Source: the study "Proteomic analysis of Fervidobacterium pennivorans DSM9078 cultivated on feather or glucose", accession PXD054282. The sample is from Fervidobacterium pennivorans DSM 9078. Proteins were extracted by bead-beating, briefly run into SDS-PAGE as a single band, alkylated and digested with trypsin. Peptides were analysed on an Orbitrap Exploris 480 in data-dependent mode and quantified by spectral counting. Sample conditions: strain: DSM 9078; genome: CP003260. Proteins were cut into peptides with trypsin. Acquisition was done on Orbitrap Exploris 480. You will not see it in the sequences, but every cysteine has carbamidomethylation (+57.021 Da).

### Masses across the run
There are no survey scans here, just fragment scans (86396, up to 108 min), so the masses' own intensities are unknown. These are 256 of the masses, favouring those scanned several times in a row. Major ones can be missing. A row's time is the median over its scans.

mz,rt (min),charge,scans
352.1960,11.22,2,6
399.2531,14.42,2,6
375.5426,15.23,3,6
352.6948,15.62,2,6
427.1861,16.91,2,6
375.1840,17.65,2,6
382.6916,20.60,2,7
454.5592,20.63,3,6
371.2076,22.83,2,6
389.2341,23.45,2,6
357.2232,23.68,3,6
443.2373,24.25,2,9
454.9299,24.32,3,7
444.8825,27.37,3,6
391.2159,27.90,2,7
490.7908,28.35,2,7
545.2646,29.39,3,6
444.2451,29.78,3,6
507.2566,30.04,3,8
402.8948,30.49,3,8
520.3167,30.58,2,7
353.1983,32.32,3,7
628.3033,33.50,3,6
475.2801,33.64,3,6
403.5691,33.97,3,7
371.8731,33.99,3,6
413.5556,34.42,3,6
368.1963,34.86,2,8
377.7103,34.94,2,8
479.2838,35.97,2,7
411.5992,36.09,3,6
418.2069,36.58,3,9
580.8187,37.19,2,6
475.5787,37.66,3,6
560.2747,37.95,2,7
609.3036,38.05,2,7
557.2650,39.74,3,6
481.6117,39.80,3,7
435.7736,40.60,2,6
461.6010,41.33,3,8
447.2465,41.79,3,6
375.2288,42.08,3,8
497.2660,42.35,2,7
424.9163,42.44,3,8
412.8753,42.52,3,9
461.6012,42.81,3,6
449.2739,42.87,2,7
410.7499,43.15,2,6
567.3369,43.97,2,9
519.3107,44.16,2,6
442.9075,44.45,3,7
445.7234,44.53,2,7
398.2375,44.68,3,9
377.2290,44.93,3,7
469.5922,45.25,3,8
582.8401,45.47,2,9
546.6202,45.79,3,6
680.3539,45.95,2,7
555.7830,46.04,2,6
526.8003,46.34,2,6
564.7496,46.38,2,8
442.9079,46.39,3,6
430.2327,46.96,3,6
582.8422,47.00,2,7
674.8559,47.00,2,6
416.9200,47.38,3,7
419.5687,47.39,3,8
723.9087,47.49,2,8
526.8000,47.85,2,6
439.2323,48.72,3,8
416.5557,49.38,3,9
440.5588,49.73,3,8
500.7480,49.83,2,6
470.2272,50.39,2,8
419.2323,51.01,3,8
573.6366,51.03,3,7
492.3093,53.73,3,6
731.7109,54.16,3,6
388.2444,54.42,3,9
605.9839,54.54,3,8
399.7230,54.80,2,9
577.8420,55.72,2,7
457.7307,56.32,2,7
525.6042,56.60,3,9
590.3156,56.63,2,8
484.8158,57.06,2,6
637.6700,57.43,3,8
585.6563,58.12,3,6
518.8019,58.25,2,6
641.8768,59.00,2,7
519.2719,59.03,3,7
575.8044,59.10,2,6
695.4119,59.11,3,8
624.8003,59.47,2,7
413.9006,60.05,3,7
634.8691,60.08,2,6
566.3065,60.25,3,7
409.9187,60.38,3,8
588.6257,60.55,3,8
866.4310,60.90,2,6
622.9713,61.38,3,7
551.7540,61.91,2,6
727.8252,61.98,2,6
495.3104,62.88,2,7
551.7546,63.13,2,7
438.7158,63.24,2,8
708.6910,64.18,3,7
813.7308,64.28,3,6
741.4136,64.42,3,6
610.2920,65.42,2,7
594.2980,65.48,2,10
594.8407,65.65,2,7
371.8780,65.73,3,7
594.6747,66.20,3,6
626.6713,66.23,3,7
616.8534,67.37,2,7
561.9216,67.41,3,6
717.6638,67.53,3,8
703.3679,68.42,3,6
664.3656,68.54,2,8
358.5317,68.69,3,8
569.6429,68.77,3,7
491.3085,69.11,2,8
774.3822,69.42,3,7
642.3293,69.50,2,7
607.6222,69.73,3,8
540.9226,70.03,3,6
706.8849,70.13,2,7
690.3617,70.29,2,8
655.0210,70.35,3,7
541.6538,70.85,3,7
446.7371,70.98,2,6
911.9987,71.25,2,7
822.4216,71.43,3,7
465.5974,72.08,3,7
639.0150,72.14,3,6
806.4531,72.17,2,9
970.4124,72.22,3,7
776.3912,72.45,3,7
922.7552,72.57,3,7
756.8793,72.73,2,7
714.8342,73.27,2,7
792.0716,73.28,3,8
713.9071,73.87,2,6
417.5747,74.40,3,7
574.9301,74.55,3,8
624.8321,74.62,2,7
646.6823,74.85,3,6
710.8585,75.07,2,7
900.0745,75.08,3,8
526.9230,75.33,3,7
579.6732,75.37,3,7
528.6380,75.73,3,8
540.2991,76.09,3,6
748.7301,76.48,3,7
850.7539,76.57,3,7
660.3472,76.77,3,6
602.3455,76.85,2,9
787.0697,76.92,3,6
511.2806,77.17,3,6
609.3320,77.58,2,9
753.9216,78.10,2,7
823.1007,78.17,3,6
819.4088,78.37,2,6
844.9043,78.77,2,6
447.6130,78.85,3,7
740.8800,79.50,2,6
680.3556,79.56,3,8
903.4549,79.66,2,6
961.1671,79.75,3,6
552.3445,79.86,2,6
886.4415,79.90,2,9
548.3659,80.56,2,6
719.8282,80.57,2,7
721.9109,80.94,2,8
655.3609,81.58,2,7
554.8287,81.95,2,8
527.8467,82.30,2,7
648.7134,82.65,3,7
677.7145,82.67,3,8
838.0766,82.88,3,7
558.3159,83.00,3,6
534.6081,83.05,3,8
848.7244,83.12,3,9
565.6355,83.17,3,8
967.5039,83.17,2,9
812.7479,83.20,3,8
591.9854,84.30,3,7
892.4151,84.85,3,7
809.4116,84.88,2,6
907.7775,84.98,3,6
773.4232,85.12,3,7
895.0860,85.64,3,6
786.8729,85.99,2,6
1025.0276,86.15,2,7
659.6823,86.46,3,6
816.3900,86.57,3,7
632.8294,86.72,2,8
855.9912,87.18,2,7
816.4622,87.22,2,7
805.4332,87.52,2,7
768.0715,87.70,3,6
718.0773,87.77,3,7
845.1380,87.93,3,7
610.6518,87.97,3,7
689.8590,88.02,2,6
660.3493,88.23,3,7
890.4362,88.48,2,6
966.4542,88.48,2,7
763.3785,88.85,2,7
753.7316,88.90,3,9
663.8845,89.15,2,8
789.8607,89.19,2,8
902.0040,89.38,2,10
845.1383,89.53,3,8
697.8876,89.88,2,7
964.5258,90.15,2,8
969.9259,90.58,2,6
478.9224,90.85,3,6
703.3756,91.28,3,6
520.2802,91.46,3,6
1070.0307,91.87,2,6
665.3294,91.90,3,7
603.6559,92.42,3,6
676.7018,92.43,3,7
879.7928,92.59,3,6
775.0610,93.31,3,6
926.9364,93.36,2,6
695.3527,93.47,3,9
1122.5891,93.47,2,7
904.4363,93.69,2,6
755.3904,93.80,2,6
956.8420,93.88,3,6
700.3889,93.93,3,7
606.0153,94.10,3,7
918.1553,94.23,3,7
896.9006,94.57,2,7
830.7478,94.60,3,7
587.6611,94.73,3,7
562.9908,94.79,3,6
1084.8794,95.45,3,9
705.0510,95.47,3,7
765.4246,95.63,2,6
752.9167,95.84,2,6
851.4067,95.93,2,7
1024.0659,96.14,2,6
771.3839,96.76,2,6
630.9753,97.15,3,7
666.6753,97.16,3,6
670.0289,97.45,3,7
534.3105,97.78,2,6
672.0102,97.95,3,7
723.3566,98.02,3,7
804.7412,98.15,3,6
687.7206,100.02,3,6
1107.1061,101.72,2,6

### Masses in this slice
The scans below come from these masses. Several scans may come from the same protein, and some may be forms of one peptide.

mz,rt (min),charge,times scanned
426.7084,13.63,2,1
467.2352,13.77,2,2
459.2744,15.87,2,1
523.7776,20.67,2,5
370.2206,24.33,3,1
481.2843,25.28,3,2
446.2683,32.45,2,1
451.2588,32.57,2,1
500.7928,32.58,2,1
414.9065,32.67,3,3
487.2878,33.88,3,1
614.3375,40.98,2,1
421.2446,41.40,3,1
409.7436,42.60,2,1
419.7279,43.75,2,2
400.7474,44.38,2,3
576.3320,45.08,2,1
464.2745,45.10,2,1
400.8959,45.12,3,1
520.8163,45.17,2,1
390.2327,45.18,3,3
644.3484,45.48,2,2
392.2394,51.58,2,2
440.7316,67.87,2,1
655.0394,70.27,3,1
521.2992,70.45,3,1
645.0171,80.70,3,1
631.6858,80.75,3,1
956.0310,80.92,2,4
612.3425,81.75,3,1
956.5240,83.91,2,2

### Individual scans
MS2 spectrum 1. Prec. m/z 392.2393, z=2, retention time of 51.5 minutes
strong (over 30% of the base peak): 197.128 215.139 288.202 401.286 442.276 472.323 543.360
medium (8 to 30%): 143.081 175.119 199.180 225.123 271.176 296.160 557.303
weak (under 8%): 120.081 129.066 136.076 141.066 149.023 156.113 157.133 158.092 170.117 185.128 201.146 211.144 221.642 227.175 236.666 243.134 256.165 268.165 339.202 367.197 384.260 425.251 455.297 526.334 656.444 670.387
Ranked matches: {"ILDPLGR": "95%"}
Protein: ABC-type metal ion transport system, periplasmic component/surface adhesin (Ferpe_1190, H9UCP0)
Labelled peaks:
175.119,y1 +R
442.276,y4 +PLG
221.642,y4²⁺
557.303,y5 +D
670.387,y6 +L
227.175,b2 +IL
158.092,y1-NH3
425.251,y4-NH3
199.180,a2

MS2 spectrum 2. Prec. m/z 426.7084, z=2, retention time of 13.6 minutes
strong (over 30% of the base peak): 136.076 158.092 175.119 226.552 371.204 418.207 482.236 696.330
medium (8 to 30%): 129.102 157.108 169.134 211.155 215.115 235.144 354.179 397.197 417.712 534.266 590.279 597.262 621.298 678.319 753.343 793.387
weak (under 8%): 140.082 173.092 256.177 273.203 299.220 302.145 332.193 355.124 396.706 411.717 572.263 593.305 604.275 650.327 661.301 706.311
Ranked matches: {"VYEENAK": "90%"}
Protein: ABC-type metal ion transport system, periplasmic component/surface adhesin (Ferpe_1190, H9UCP0)
Labelled peaks:
332.193,y3 +NAK
590.279,y5 +EE
753.343,y6 +Y
706.311,b6
129.102,y1-H2O
572.263,y5-H2O
235.144,a2
136.076,Y immonium
Likely co-fragmented peptide: RVDYSGR [z=2] - y1 175.119, b2 256.177, b3 371.204, y4 482.236, b4 534.266, y5 597.262, b5 621.298, b6 678.319, y6 696.330

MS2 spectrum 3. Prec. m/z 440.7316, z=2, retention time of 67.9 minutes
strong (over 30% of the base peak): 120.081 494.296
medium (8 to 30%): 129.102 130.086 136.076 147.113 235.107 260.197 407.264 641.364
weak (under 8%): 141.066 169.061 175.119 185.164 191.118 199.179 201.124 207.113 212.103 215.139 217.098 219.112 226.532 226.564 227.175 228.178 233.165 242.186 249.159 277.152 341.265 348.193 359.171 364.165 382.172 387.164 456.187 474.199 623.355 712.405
Ranked matches: {"[Acetyl]-MVNSFLK": "85%"}
Protein: Ribosome-recycling factor (frr, H9U9N7)
Labelled peaks:
147.113,y1 +K
260.197,y2 +L
407.264,y3 +F
494.296,y4 +S
387.164,b3 +[Acetyl]-MVN
474.199,b4 +S
129.102,y1-H2O
130.086,y1-NH3
242.186,y2-H2O
456.187,b4-H2O
359.171,a3
207.113,internal SF-CO
217.098,internal SF-H2O
235.107,internal SF
348.193,internal SFL
120.081,F immonium

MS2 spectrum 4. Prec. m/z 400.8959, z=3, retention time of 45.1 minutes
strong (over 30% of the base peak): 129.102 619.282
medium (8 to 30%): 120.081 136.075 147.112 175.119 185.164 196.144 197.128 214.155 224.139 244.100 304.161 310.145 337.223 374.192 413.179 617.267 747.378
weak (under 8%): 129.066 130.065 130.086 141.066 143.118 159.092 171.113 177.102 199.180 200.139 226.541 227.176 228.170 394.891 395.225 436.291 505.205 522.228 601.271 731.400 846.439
Ranked matches: {"QLIVKPW[Dioxidation]ER": "90%"}
Protein: Ribosome-recycling factor (frr, H9U9N7)
Labelled peaks:
175.119,y1 +R
304.161,y2 +E
522.228,y3 +W[Dioxidation]
619.282,y4 +P
310.145,y4²⁺
747.378,y5 +K
374.192,y5²⁺
846.439,y6 +V
505.205,y3-NH3
601.271,y4-H2O
224.139,b2-H2O
337.223,b3-H2O
436.291,b4-H2O
214.155,a2
394.891,precursor-H2O³⁺
199.180,internal LI-CO
227.176,internal LI
228.170,internal VK
159.092,W immonium
395.225,precursor-H2O³⁺ 13C

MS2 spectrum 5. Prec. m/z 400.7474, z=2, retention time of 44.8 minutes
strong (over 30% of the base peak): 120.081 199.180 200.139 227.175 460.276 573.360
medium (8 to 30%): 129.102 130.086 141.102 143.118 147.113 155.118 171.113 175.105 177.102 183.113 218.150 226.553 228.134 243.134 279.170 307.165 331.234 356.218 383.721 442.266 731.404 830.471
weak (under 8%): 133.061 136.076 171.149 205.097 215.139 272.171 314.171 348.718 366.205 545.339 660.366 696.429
Ranked matches: {"NIIELAK": "99%"}
Protein: ABC-type metal ion transport system, periplasmic component/surface adhesin (Ferpe_1190, H9UCP0)
Labelled peaks:
147.113,y1 +K
218.150,y2 +A
331.234,y3 +L
460.276,y4 +E
573.360,y5 +I
228.134,b2 +NI
129.102,y1-H2O
130.086,y1-NH3
442.266,y4-H2O
200.139,a2
199.180,internal II-CO
215.139,internal IE-CO
227.175,internal II
243.134,internal IE
314.171,internal ELA
356.218,internal IIE

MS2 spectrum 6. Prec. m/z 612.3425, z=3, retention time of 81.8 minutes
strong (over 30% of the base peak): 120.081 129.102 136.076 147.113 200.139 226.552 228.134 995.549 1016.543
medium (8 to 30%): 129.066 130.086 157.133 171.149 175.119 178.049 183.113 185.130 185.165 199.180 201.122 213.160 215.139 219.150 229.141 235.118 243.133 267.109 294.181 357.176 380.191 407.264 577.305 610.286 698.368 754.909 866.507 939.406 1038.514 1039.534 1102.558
Ranked matches: {"GAVVILEHPSYVYLFK": "99%"}
Protein: ABC-type metal ion transport system, periplasmic component/surface adhesin (Ferpe_1190, H9UCP0)
Labelled peaks:
147.113,y1 +K
294.181,y2 +F
407.264,y3 +L
1016.543,y8
577.305,y9²⁺ +H
698.368,y11²⁺ +LE
754.909,y12²⁺ +I
129.066,b2 +GA
228.134,b3 +V
129.102,y1-H2O
130.086,y1-NH3
200.139,a3
185.165,internal VI-CO
213.160,internal VI
215.139,internal LE-CO
235.118,internal HP
243.133,internal LE
267.109,internal EH
380.191,internal LEH
610.286,internal PSYVY
120.081,F immonium
136.076,Y immonium

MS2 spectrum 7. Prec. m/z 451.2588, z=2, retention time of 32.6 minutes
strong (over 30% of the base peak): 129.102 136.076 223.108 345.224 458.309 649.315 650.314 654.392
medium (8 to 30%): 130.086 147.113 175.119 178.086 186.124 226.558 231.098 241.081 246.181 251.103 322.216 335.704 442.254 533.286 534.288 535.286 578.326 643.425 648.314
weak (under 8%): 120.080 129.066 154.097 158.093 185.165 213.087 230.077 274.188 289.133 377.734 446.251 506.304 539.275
Ranked matches: {"EEGKIAVR": "99%"}
Protein: Ribosome-recycling factor (frr, H9U9N7)
Labelled peaks:
175.119,y1 +R
274.188,y2 +V
345.224,y3 +A
458.309,y4 +I
643.425,y6 +GK
322.216,y6²⁺
158.093,y1-NH3
377.734,y7-H2O²⁺
241.081,b2-H2O
231.098,a2
442.254,precursor-H2O²⁺

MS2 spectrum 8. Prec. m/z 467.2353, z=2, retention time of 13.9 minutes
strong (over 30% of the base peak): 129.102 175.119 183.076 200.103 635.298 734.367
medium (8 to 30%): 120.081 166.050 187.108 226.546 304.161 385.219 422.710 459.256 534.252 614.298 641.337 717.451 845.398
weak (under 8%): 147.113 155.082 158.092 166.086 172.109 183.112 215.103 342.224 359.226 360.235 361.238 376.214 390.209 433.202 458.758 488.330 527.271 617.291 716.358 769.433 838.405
Ranked matches: {"AQVTTEER": "99%"}
Protein: Ribosome-recycling factor (frr, H9U9N7)
Labelled peaks:
175.119,y1 +R
304.161,y2 +E
433.202,y3 +E
534.252,y4 +T
635.298,y5 +T
734.367,y6 +V
200.103,b2 +AQ
158.092,y1-NH3
617.291,y5-H2O
716.358,y6-H2O
845.398,y7-NH3
422.710,y7-H2O²⁺
183.076,b2-NH3
172.109,a2

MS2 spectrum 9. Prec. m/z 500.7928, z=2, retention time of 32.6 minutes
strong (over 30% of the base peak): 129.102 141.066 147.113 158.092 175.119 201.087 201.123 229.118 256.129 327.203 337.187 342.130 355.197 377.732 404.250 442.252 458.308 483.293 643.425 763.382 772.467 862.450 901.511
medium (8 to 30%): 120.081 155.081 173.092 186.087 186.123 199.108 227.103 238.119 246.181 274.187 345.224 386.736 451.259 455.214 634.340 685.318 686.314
Compared with scan 7, this peptide measures about 99.07 Da heavier. Shared peaks include scan 7's y1, y2, y3, y4 and y6.
Ranked matches: {"VEEGKIAVR": "99%"}
Protein: Ribosome-recycling factor (frr, H9U9N7)
Labelled peaks:
175.119,y1 +R
274.187,y2 +V
345.224,y3 +A
458.308,y4 +I
643.425,y6 +GK
772.467,y7 +E
386.736,y7²⁺
901.511,y8 +E
451.259,y8²⁺
229.118,b2 +VE
158.092,y1-NH3
377.732,y7-H2O²⁺
442.252,y8-H2O²⁺
355.197,b7-H2O²⁺
201.123,a2
186.123,internal GK

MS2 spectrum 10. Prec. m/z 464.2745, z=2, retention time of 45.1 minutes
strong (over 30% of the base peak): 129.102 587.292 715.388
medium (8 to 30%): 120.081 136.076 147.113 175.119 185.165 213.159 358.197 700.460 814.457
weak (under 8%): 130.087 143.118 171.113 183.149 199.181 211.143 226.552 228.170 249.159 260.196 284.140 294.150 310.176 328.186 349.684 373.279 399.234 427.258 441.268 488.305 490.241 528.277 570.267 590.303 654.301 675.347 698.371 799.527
Ranked matches: {"IVKPWER": "99%"}
Protein: Ribosome-recycling factor (frr, H9U9N7)
Labelled peaks:
175.119,y1 +R
490.241,y3 +WE
587.292,y4 +P
294.150,y4²⁺
715.388,y5 +K
358.197,y5²⁺
814.457,y6 +V
213.159,b2 +IV
570.267,y4-NH3
349.684,y5-NH3²⁺
211.143,b4-NH3²⁺
185.165,a2
228.170,internal VK
284.140,internal PW

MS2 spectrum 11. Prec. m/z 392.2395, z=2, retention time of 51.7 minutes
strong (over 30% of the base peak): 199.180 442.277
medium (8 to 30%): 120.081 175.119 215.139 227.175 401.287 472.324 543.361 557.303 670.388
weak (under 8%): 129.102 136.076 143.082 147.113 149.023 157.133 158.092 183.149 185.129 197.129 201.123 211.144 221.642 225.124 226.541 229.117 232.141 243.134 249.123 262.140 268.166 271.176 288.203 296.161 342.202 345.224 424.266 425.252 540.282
The same precursor as scan 1 and at about the same time. Shared peaks include that scan's b2, y1, y4, y4²⁺, y5 and y6.
Ranked matches: {"ILDPLGR": "98%"}
Protein: ABC-type metal ion transport system, periplasmic component/surface adhesin (Ferpe_1190, H9UCP0)
Labelled peaks:
175.119,y1 +R
232.141,y2 +G
345.224,y3 +L
442.277,y4 +P
221.642,y4²⁺
557.303,y5 +D
670.388,y6 +L
227.175,b2 +IL
342.202,b3 +D
158.092,y1-NH3
424.266,y4-H2O
425.252,y4-NH3
540.282,y5-NH3
199.180,a2
183.149,internal PL-CO
201.123,internal LD-CO
211.144,internal PL
229.117,internal LD
268.166,internal PLG

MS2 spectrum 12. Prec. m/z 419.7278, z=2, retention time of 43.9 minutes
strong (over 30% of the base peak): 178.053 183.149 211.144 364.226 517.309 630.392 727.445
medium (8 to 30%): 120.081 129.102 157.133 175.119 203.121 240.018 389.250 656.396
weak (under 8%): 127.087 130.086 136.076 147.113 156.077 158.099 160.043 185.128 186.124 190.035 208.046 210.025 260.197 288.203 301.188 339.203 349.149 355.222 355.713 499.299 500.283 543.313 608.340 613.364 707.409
Ranked matches: {"MVNSFLK": "90%"}
Protein: Ribosome-recycling factor (frr, H9U9N7)
Labelled peaks:
147.113,y1 +K
260.197,y2 +L
608.340,y5 +NSF
707.409,y6 +V
129.102,y1-H2O
130.086,y1-NH3
203.121,a2
120.081,F immonium

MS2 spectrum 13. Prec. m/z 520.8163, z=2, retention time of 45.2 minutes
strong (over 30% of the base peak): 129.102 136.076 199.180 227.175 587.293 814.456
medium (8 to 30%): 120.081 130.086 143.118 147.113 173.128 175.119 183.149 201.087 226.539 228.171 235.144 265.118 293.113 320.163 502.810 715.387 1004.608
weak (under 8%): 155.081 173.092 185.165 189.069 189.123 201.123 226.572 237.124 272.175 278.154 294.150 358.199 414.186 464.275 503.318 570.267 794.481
Compared with scan 10, this peptide measures about 113.08 Da heavier. Recurring here: that scan's y1, y4, y4²⁺, y5, y5²⁺ and y6.
Ranked matches: {"LIVKPWER": "99%"}
Protein: Ribosome-recycling factor (frr, H9U9N7)
Labelled peaks:
175.119,y1 +R
587.293,y4 +PWE
294.150,y4²⁺
715.387,y5 +K
358.199,y5²⁺
814.456,y6 +V
464.275,y7²⁺ +I
227.175,b2 +LI
570.267,y4-NH3
199.180,a2

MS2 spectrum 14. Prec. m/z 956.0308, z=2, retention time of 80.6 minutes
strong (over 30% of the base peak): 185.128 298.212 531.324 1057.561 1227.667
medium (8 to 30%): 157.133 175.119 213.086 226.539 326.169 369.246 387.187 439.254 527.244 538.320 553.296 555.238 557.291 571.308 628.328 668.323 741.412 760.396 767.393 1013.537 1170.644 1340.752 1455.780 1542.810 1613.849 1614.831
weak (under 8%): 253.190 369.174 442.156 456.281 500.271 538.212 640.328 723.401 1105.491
Ranked matches: {"AILASDLGLTPVNDGTVVR": "99%"}
Protein: Ribosome-recycling factor (frr, H9U9N7)
Labelled peaks:
175.119,y1 +R
531.324,y5
760.396,y7 +ND
1057.561,y10 +TPV
1170.644,y11 +L
1227.667,y12 +G
1340.752,y13 +L
1455.780,y14 +D
1542.810,y15 +S
1613.849,y16 +A
185.128,b2 +AI
298.212,b3 +L
369.246,b4 +A
456.281,b5 +S
571.308,b6 +D
741.412,b8 +LG
553.296,b6-H2O
723.401,b8-H2O
157.133,a2
387.187,internal LASD

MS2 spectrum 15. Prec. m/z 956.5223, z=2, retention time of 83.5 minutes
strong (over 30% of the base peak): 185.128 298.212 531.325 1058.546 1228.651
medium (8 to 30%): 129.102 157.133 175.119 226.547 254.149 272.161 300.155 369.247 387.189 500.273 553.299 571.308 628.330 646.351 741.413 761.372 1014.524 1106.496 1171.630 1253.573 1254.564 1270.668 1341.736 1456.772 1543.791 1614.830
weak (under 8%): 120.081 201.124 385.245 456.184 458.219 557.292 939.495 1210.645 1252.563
Compared with scan 14, this peptide measures about 0.98 Da heavier. Recurring here: scan 14's b2, b3, b4, b6, b8, y1 and y5. Shifted by that mass: scan 14's y7 to 761.372, y10 to 1058.546, y11 to 1171.630, y12 to 1228.651, y13 to 1341.736.
Ranked matches: {"AILASDLGLTPVN[Deamidated]DGTVVR": "98%"}
Protein: Ribosome-recycling factor (frr, H9U9N7)
Labelled peaks:
175.119,y1 +R
531.325,y5
646.351,y6 +D
761.372,y7 +N[Deamidated]
1058.546,y10 +TPV
1171.630,y11 +L
1228.651,y12 +G
1341.736,y13 +L
1456.772,y14 +D
1543.791,y15 +S
1614.830,y16 +A
185.128,b2 +AI
298.212,b3 +L
369.247,b4 +A
571.308,b6 +SD
741.413,b8 +LG
939.495,y9-H2O
1210.645,y12-H2O
553.299,b6-H2O
157.133,a2
201.124,internal TV
254.149,internal LAS-H2O
272.161,internal LAS
385.245,internal ILAS
387.189,internal LASD

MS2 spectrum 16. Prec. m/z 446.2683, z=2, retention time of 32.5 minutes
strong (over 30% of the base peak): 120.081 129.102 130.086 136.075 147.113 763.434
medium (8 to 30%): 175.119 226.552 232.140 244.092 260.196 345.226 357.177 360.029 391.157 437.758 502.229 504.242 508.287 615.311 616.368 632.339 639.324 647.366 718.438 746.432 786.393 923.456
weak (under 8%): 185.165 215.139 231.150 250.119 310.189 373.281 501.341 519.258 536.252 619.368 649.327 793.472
Ranked matches: {"KFDQLLK": "99%"}
Protein: ABC-type metal ion transport system, periplasmic component/surface adhesin (Ferpe_1190, H9UCP0)
Labelled peaks:
147.113,y1 +K
260.196,y2 +L
373.281,y3 +L
501.341,y4 +Q
616.368,y5 +D
763.434,y6 +F
519.258,b4
632.339,b5 +L
129.102,y1-H2O
130.086,y1-NH3
502.229,b4-NH3
615.311,b5-NH3
437.758,precursor-NH3²⁺
244.092,internal DQ
357.177,internal DQL
504.242,internal FDQL
120.081,F immonium
Likely co-fragmented peptide: NYHHFMYIGR [z=3] - y1 175.119, y2 232.140, y3 345.226, y4 508.287, y5 639.324, y6 786.393, y7 923.456

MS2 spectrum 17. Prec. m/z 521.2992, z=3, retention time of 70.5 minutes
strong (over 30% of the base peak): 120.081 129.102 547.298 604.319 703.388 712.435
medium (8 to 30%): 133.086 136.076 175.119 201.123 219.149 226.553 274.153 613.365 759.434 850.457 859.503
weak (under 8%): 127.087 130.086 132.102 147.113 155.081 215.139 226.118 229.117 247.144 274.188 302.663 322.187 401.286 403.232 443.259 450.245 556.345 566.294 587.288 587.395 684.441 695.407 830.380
Ranked matches: {"KSNLIGVFVGPQFR": "99%"}
Protein: ABC-type metal ion transport system, periplasmic component/surface adhesin (Ferpe_1190, H9UCP0)
Labelled peaks:
175.119,y1 +R
322.187,y2 +F
450.245,y3 +Q
547.298,y4 +P
274.153,y4²⁺
604.319,y5 +G
302.663,y5²⁺
703.388,y6 +V
850.457,y7 +F
443.259,b4
556.345,b5 +I
613.365,b6 +G
712.435,b7 +V
859.503,b8 +F
587.288,y5-NH3
695.407,b7-NH3
684.441,a7
127.087,internal GP-CO
155.081,internal GP
219.149,internal VF-CO
226.118,internal PQ
247.144,internal VF
403.232,internal GVFV
120.081,F immonium

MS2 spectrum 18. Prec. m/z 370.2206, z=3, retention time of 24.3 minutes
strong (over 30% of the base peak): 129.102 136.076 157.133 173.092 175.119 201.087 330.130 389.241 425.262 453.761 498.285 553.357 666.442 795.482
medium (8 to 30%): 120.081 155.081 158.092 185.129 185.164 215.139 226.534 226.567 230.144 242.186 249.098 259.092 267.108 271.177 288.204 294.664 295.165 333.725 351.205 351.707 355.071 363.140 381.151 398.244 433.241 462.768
Ranked matches: {"IAEELKHLR": "99%"}
Protein: Ribosome-recycling factor (frr, H9U9N7)
Labelled peaks:
175.119,y1 +R
288.204,y2 +L
425.262,y3 +H
553.357,y4 +K
666.442,y5 +L
333.725,y5²⁺
795.482,y6 +E
398.244,y6²⁺
462.768,y7²⁺ +E
498.285,y8²⁺ +A
185.129,b2 +IA
158.092,y1-NH3
271.177,y2-NH3
389.241,y6-H2O²⁺
453.761,y7-H2O²⁺
157.133,a2
173.092,internal AE-CO
201.087,internal AE
242.186,internal LK
259.092,internal EE
330.130,internal AEE

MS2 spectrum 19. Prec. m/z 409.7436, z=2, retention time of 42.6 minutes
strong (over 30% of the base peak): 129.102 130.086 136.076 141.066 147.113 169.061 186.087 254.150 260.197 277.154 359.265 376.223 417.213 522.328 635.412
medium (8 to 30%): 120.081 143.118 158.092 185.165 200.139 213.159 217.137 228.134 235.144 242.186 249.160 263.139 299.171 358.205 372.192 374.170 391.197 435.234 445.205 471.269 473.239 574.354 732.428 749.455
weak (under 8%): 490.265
Ranked matches: {"MIINSLK": "60%"}
Protein: ABC-type metal ion transport system, periplasmic component/surface adhesin (Ferpe_1190, H9UCP0), if the peptide is right
Labelled peaks:
147.113,y1 +K
260.197,y2 +L
574.354,y5 +INS
129.102,y1-H2O
130.086,y1-NH3
242.186,y2-H2O
217.137,a2

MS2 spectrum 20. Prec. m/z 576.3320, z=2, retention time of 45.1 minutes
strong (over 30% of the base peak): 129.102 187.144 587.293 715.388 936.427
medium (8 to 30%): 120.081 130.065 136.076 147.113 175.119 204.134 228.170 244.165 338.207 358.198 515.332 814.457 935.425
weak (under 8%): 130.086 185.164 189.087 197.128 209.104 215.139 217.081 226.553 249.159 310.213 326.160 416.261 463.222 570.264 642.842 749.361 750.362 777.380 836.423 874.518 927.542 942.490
Compared with scan 13, this peptide measures about 111.03 Da heavier. Shared peaks include scan 13's y1, y4, y5, y5²⁺ and y6. Shifted by that mass: that scan's b2 to 338.207 (b3 here).
Ranked matches: {"[Gln->pyro-Glu]-QLIVKPWER": "99%"}
Protein: Ribosome-recycling factor (frr, H9U9N7)
Labelled peaks:
175.119,y1 +R
587.293,y4 +PWE
715.388,y5 +K
358.198,y5²⁺
814.457,y6 +V
927.542,y7 +I
338.207,b3 +[Gln->pyro-Glu]-QLI
570.264,y4-NH3
197.128,a2
310.213,a3

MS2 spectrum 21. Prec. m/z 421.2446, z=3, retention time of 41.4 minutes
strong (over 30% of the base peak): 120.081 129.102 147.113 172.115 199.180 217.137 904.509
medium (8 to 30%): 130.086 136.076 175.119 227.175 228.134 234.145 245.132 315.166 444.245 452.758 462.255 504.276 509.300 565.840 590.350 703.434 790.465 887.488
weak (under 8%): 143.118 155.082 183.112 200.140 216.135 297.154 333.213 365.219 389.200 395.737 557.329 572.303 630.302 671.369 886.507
Ranked matches: {"MIINSLKEVSK": "99%"}
Protein: ABC-type metal ion transport system, periplasmic component/surface adhesin (Ferpe_1190, H9UCP0)
Labelled peaks:
147.113,y1 +K
234.145,y2 +S
333.213,y3 +V
462.255,y4 +E
590.350,y5 +K
703.434,y6 +L
790.465,y7 +S
395.737,y7²⁺
904.509,y8 +N
452.758,y8²⁺
509.300,y9²⁺ +I
565.840,y10²⁺ +I
245.132,b2 +MI
129.102,y1-H2O
130.086,y1-NH3
216.135,y2-H2O
444.245,y4-H2O
886.507,y8-H2O
887.488,y8-NH3
557.329,y10-NH3²⁺
217.137,a2
199.180,internal II-CO
200.140,internal IN-CO
227.175,internal II
228.134,internal IN
297.154,internal INS-H2O
315.166,internal INS

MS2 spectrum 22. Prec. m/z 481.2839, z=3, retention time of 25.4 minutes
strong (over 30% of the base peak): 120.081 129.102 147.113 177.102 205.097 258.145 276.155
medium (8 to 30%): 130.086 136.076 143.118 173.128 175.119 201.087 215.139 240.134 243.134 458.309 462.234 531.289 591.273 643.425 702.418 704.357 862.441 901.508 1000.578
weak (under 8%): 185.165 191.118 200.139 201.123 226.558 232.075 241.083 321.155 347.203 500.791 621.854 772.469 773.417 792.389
Against scan 9, the neutral mass is about 441.26 Da heavier. Shared peaks include scan 9's y1, y4, y6, y7 and y8.
Ranked matches: {"AKEIVEEGKIAVR": "90%"}
Protein: Ribosome-recycling factor (frr, H9U9N7)
Labelled peaks:
175.119,y1 +R
458.309,y4 +IAV
643.425,y6 +GK
772.469,y7 +E
901.508,y8 +E
1000.578,y9 +V
500.791,y9²⁺
621.854,y11²⁺ +EI
200.139,b2 +AK

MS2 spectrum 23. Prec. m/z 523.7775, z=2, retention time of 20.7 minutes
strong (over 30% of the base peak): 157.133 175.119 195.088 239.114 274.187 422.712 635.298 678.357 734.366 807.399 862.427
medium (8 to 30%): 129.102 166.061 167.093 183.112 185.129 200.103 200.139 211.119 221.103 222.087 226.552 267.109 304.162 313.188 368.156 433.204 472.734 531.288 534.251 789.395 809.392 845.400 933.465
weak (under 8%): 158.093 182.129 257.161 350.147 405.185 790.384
Against scan 8, the neutral mass is about 113.08 Da heavier. The peaks in common include scan 8's y1, y2, y3, y4, y5 and y6. Moved by the same mass: scan 8's b2 to 313.188 (b3 here).
Ranked matches: {"LAQVTTEER": "99%"}
Protein: Ribosome-recycling factor (frr, H9U9N7)
Labelled peaks:
175.119,y1 +R
304.162,y2 +E
433.204,y3 +E
534.251,y4 +T
635.298,y5 +T
734.366,y6 +V
862.427,y7 +Q
933.465,y8 +A
185.129,b2 +LA
313.188,b3 +Q
158.093,y1-NH3
845.400,y7-NH3
422.712,y7-H2O²⁺
157.133,a2
200.103,internal AQ

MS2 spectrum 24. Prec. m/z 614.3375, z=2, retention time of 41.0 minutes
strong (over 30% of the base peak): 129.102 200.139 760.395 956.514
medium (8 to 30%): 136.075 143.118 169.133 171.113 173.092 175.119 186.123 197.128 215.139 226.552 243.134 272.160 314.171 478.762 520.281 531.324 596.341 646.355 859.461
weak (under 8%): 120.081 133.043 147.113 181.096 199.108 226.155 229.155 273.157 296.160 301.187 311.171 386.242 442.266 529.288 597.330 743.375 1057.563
Relative to scan 14, this peptide measures about 683.39 Da lighter. Recurring here: that scan's y1, y5, y7 and y10.
Ranked matches: {"GLTPVNDGTVVR": "99%"}
Protein: Ribosome-recycling factor (frr, H9U9N7)
Labelled peaks:
175.119,y1 +R
531.324,y5
646.355,y6 +D
760.395,y7 +N
859.461,y8 +V
956.514,y9 +P
478.762,y9²⁺
1057.563,y10 +T
529.288,y10²⁺
171.113,b2 +GL
272.160,b3 +T
743.375,y7-NH3
520.281,y10-H2O²⁺
143.118,a2
169.133,internal PV-CO
181.096,internal TP-H2O
197.128,internal PV
199.108,internal TP
215.139,internal LT
311.171,internal PVN

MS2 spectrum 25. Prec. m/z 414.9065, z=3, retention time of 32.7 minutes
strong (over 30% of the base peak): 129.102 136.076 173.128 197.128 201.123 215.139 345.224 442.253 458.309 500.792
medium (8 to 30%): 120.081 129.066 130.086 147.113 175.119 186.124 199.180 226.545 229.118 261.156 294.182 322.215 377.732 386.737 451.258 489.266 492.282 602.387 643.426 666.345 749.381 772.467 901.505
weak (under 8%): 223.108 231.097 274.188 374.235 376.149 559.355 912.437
Relative to scan 22, the neutral mass is about 199.13 Da lighter. The peaks in common include that scan's y1, y4, y6, y7, y8 and y9²⁺.
Ranked matches: {"EIVEEGKIAVR": "99%"}
Protein: Ribosome-recycling factor (frr, H9U9N7)
Labelled peaks:
175.119,y1 +R
274.188,y2 +V
345.224,y3 +A
458.309,y4 +I
643.426,y6 +GK
322.215,y6²⁺
772.467,y7 +E
386.737,y7²⁺
901.505,y8 +E
451.258,y8²⁺
500.792,y9²⁺ +V
377.732,y7-H2O²⁺
442.253,y8-H2O²⁺
492.282,y9-NH3²⁺
215.139,a2

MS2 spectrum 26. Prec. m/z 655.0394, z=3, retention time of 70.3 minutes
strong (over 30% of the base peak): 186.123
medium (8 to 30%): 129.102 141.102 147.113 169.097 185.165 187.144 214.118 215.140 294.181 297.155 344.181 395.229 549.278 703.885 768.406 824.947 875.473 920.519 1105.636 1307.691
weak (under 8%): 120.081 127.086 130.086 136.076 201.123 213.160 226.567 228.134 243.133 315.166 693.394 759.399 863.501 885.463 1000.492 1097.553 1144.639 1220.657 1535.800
Compared with scan 6, this peptide measures about 128.09 Da heavier. Recurring here: that scan's b3 and y1. Shifted by that mass: scan 6's y8 to 1144.639 (y9 here).
Ranked matches: {"GAVVILEHPSYVYLFKK": "60%"}
Protein: ABC-type metal ion transport system, periplasmic component/surface adhesin (Ferpe_1190, H9UCP0), if the peptide is right
Labelled peaks:
147.113,y1 +K
1144.639,y9
228.134,b3 +GAV
129.102,y1-H2O
130.086,y1-NH3
120.081,F immonium
136.076,Y immonium

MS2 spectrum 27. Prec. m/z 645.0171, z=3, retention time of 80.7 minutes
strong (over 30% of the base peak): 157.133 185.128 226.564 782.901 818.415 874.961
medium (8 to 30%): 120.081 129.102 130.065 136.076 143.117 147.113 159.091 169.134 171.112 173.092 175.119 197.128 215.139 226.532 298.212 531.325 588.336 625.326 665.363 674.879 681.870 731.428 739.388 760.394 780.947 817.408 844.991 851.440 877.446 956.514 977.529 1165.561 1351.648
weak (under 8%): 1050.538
Ranked matches: no reliable match

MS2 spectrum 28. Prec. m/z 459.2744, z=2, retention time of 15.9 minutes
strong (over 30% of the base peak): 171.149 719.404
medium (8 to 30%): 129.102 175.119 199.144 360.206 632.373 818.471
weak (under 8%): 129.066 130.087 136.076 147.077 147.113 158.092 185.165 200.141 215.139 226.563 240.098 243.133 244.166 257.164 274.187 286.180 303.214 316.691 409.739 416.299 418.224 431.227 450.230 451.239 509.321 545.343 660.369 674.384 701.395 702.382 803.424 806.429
Ranked matches: {"VVSSELKR": "99%"}
Protein: ABC-type metal ion transport system, periplasmic component/surface adhesin (Ferpe_1190, H9UCP0)
Labelled peaks:
175.119,y1 +R
303.214,y2 +K
416.299,y3 +L
545.343,y4 +E
632.373,y5 +S
316.691,y5²⁺
719.404,y6 +S
360.206,y6²⁺
818.471,y7 +V
409.739,y7²⁺
199.144,b2 +VV
158.092,y1-NH3
701.395,y6-H2O
702.382,y6-NH3
171.149,a2
215.139,internal EL-CO
243.133,internal EL

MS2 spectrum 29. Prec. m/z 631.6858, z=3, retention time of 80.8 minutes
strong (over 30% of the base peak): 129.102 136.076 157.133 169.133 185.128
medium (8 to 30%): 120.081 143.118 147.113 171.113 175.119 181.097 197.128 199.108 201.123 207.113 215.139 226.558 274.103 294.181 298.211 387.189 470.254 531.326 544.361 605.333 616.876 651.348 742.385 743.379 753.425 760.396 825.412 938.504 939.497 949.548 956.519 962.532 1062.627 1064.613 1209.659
Ranked matches: no confident match

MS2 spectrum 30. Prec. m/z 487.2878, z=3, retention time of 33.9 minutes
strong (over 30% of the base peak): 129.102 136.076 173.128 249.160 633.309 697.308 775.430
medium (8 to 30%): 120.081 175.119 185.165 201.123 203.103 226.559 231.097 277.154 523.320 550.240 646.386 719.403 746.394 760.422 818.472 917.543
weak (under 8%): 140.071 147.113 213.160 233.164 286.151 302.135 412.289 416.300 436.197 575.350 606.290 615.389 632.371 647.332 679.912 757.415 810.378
Relative to scan 28, the neutral mass is about 542.31 Da heavier. Recurring here: that scan's y1, y3, y5, y6 and y7.
Ranked matches: {"TEAIKVVSSELKR": "99%"}
Protein: ABC-type metal ion transport system, periplasmic component/surface adhesin (Ferpe_1190, H9UCP0)
Labelled peaks:
175.119,y1 +R
416.300,y3 +LK
632.371,y5 +SE
719.403,y6 +S
818.472,y7 +V
917.543,y8 +V
523.320,y9²⁺ +K
615.389,y11²⁺ +AI
679.912,y12²⁺ +E
231.097,b2 +TE
302.135,b3 +A
203.103,a2

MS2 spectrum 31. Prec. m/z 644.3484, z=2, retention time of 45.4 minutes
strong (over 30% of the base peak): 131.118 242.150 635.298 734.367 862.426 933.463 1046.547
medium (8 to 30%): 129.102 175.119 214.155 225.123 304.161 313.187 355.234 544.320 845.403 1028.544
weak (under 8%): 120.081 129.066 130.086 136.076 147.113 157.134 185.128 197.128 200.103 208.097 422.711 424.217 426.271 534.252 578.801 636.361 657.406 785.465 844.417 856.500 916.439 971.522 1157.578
Against scan 23, this peptide measures about 241.14 Da heavier. Recurring here: scan 23's y1, y2, y4, y5, y6, y7 and y8. Moved by the same mass: scan 23's b2 to 426.271 (b4 here).
Ranked matches: {"LQLAQVTTEER": "99%"}
Protein: Ribosome-recycling factor (frr, H9U9N7)
Labelled peaks:
175.119,y1 +R
304.161,y2 +E
534.252,y4 +TE
635.298,y5 +T
734.367,y6 +V
862.426,y7 +Q
933.463,y8 +A
1046.547,y9 +L
242.150,b2 +LQ
355.234,b3 +L
426.271,b4 +A
844.417,y7-H2O
845.403,y7-NH3
422.711,y7-H2O²⁺
916.439,y8-NH3
1028.544,y9-H2O
1157.578,y10-NH3
578.801,y10-H2O²⁺
225.123,b2-NH3
214.155,a2
157.134,internal LA-CO
185.128,internal LA
200.103,internal AQ
313.187,internal QLA

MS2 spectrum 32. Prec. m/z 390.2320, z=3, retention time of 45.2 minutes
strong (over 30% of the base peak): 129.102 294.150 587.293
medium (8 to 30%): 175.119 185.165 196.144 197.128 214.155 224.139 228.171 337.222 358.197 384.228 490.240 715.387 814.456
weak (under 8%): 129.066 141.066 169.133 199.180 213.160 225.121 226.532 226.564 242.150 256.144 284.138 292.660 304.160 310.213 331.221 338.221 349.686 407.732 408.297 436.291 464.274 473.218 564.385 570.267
Against scan 20, this peptide measures about 17.02 Da heavier. Recurring here: scan 20's y1, y4, y5, y5²⁺ and y6.
Ranked matches: {"QLIVKPWER": "99%"}
Protein: Ribosome-recycling factor (frr, H9U9N7)
Labelled peaks:
175.119,y1 +R
304.160,y2 +E
490.240,y3 +W
587.293,y4 +P
294.150,y4²⁺
715.387,y5 +K
358.197,y5²⁺
814.456,y6 +V
407.732,y6²⁺
464.274,y7²⁺ +I
242.150,b2 +QL
473.218,y3-NH3
570.267,y4-NH3
349.686,y5-NH3²⁺
224.139,b2-H2O
225.121,b2-NH3
337.222,b3-H2O
436.291,b4-H2O
564.385,b5-H2O
331.221,b6-H2O²⁺
214.155,a2
384.228,precursor-H2O³⁺
185.165,internal IV-CO
213.160,internal IV
228.171,internal VK
256.144,internal PW-CO
284.138,internal PW

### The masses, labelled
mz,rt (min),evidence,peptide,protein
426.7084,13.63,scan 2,VYEENAK,"ABC-type metal ion transport system, periplasmic component/surface adhesin (H9UCP0)"
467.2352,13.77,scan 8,AQVTTEER,frr
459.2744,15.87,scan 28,VVSSELKR,"ABC-type metal ion transport system, periplasmic component/surface adhesin (H9UCP0)"
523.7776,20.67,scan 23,LAQVTTEER,frr
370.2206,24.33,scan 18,IAEELKHLR,frr
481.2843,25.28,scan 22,AKEIVEEGKIAVR,frr
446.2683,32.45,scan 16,KFDQLLK,"ABC-type metal ion transport system, periplasmic component/surface adhesin (H9UCP0)"
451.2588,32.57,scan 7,EEGKIAVR,frr
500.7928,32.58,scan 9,VEEGKIAVR,frr
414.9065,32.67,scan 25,EIVEEGKIAVR,frr
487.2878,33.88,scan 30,TEAIKVVSSELKR,"ABC-type metal ion transport system, periplasmic component/surface adhesin (H9UCP0)"
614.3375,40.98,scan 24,GLTPVNDGTVVR,frr
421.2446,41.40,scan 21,MIINSLKEVSK,"ABC-type metal ion transport system, periplasmic component/surface adhesin (H9UCP0)"
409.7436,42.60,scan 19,MIINSLK (uncertain),"ABC-type metal ion transport system, periplasmic component/surface adhesin (H9UCP0), if the peptide is right"
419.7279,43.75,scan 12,MVNSFLK,frr
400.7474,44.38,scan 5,NIIELAK,"ABC-type metal ion transport system, periplasmic component/surface adhesin (H9UCP0)"
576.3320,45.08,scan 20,[Gln->pyro-Glu]-QLIVKPWER,frr
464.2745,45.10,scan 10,IVKPWER,frr
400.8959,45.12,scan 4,QLIVKPW[Dioxidation]ER,frr
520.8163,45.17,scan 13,LIVKPWER,frr
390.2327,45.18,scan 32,QLIVKPWER,frr
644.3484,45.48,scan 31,LQLAQVTTEER,frr
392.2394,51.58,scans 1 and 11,ILDPLGR,"ABC-type metal ion transport system, periplasmic component/surface adhesin (H9UCP0)"
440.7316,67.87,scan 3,[Acetyl]-MVNSFLK,frr
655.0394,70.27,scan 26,GAVVILEHPSYVYLFKK (uncertain),"ABC-type metal ion transport system, periplasmic component/surface adhesin (H9UCP0), if the peptide is right"
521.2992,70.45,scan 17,KSNLIGVFVGPQFR,"ABC-type metal ion transport system, periplasmic component/surface adhesin (H9UCP0)"
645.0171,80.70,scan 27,not assigned,-
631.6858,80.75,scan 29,not assigned,-
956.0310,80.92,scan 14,AILASDLGLTPVNDGTVVR,frr
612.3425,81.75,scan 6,GAVVILEHPSYVYLFK,"ABC-type metal ion transport system, periplasmic component/surface adhesin (H9UCP0)"
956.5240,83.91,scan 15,AILASDLGLTPVN[Deamidated]DGTVVR,frr

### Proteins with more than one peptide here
- Scans 1, 2, 5, 6, 11, 16, 17, 21, 28 and 30: 9 peptides of ABC-type metal ion transport system, periplasmic component/surface adhesin (Ferpe_1190, H9UCP0). These scans cover residues 149-173, 177-192, 216-249 and 253-259 of its 282 residues. Scans 19 and 26 may belong here too.
- Scans 3, 4, 7, 8, 9, 10, 12, 13, 14, 15, 18, 20, 22, 23, 24, 25, 31 and 32: 14 peptides of Ribosome-recycling factor (frr, H9U9N7). These scans cover residues 1-7, 20-28, 52-71, 80-98 and 116-128 of its 184 residues.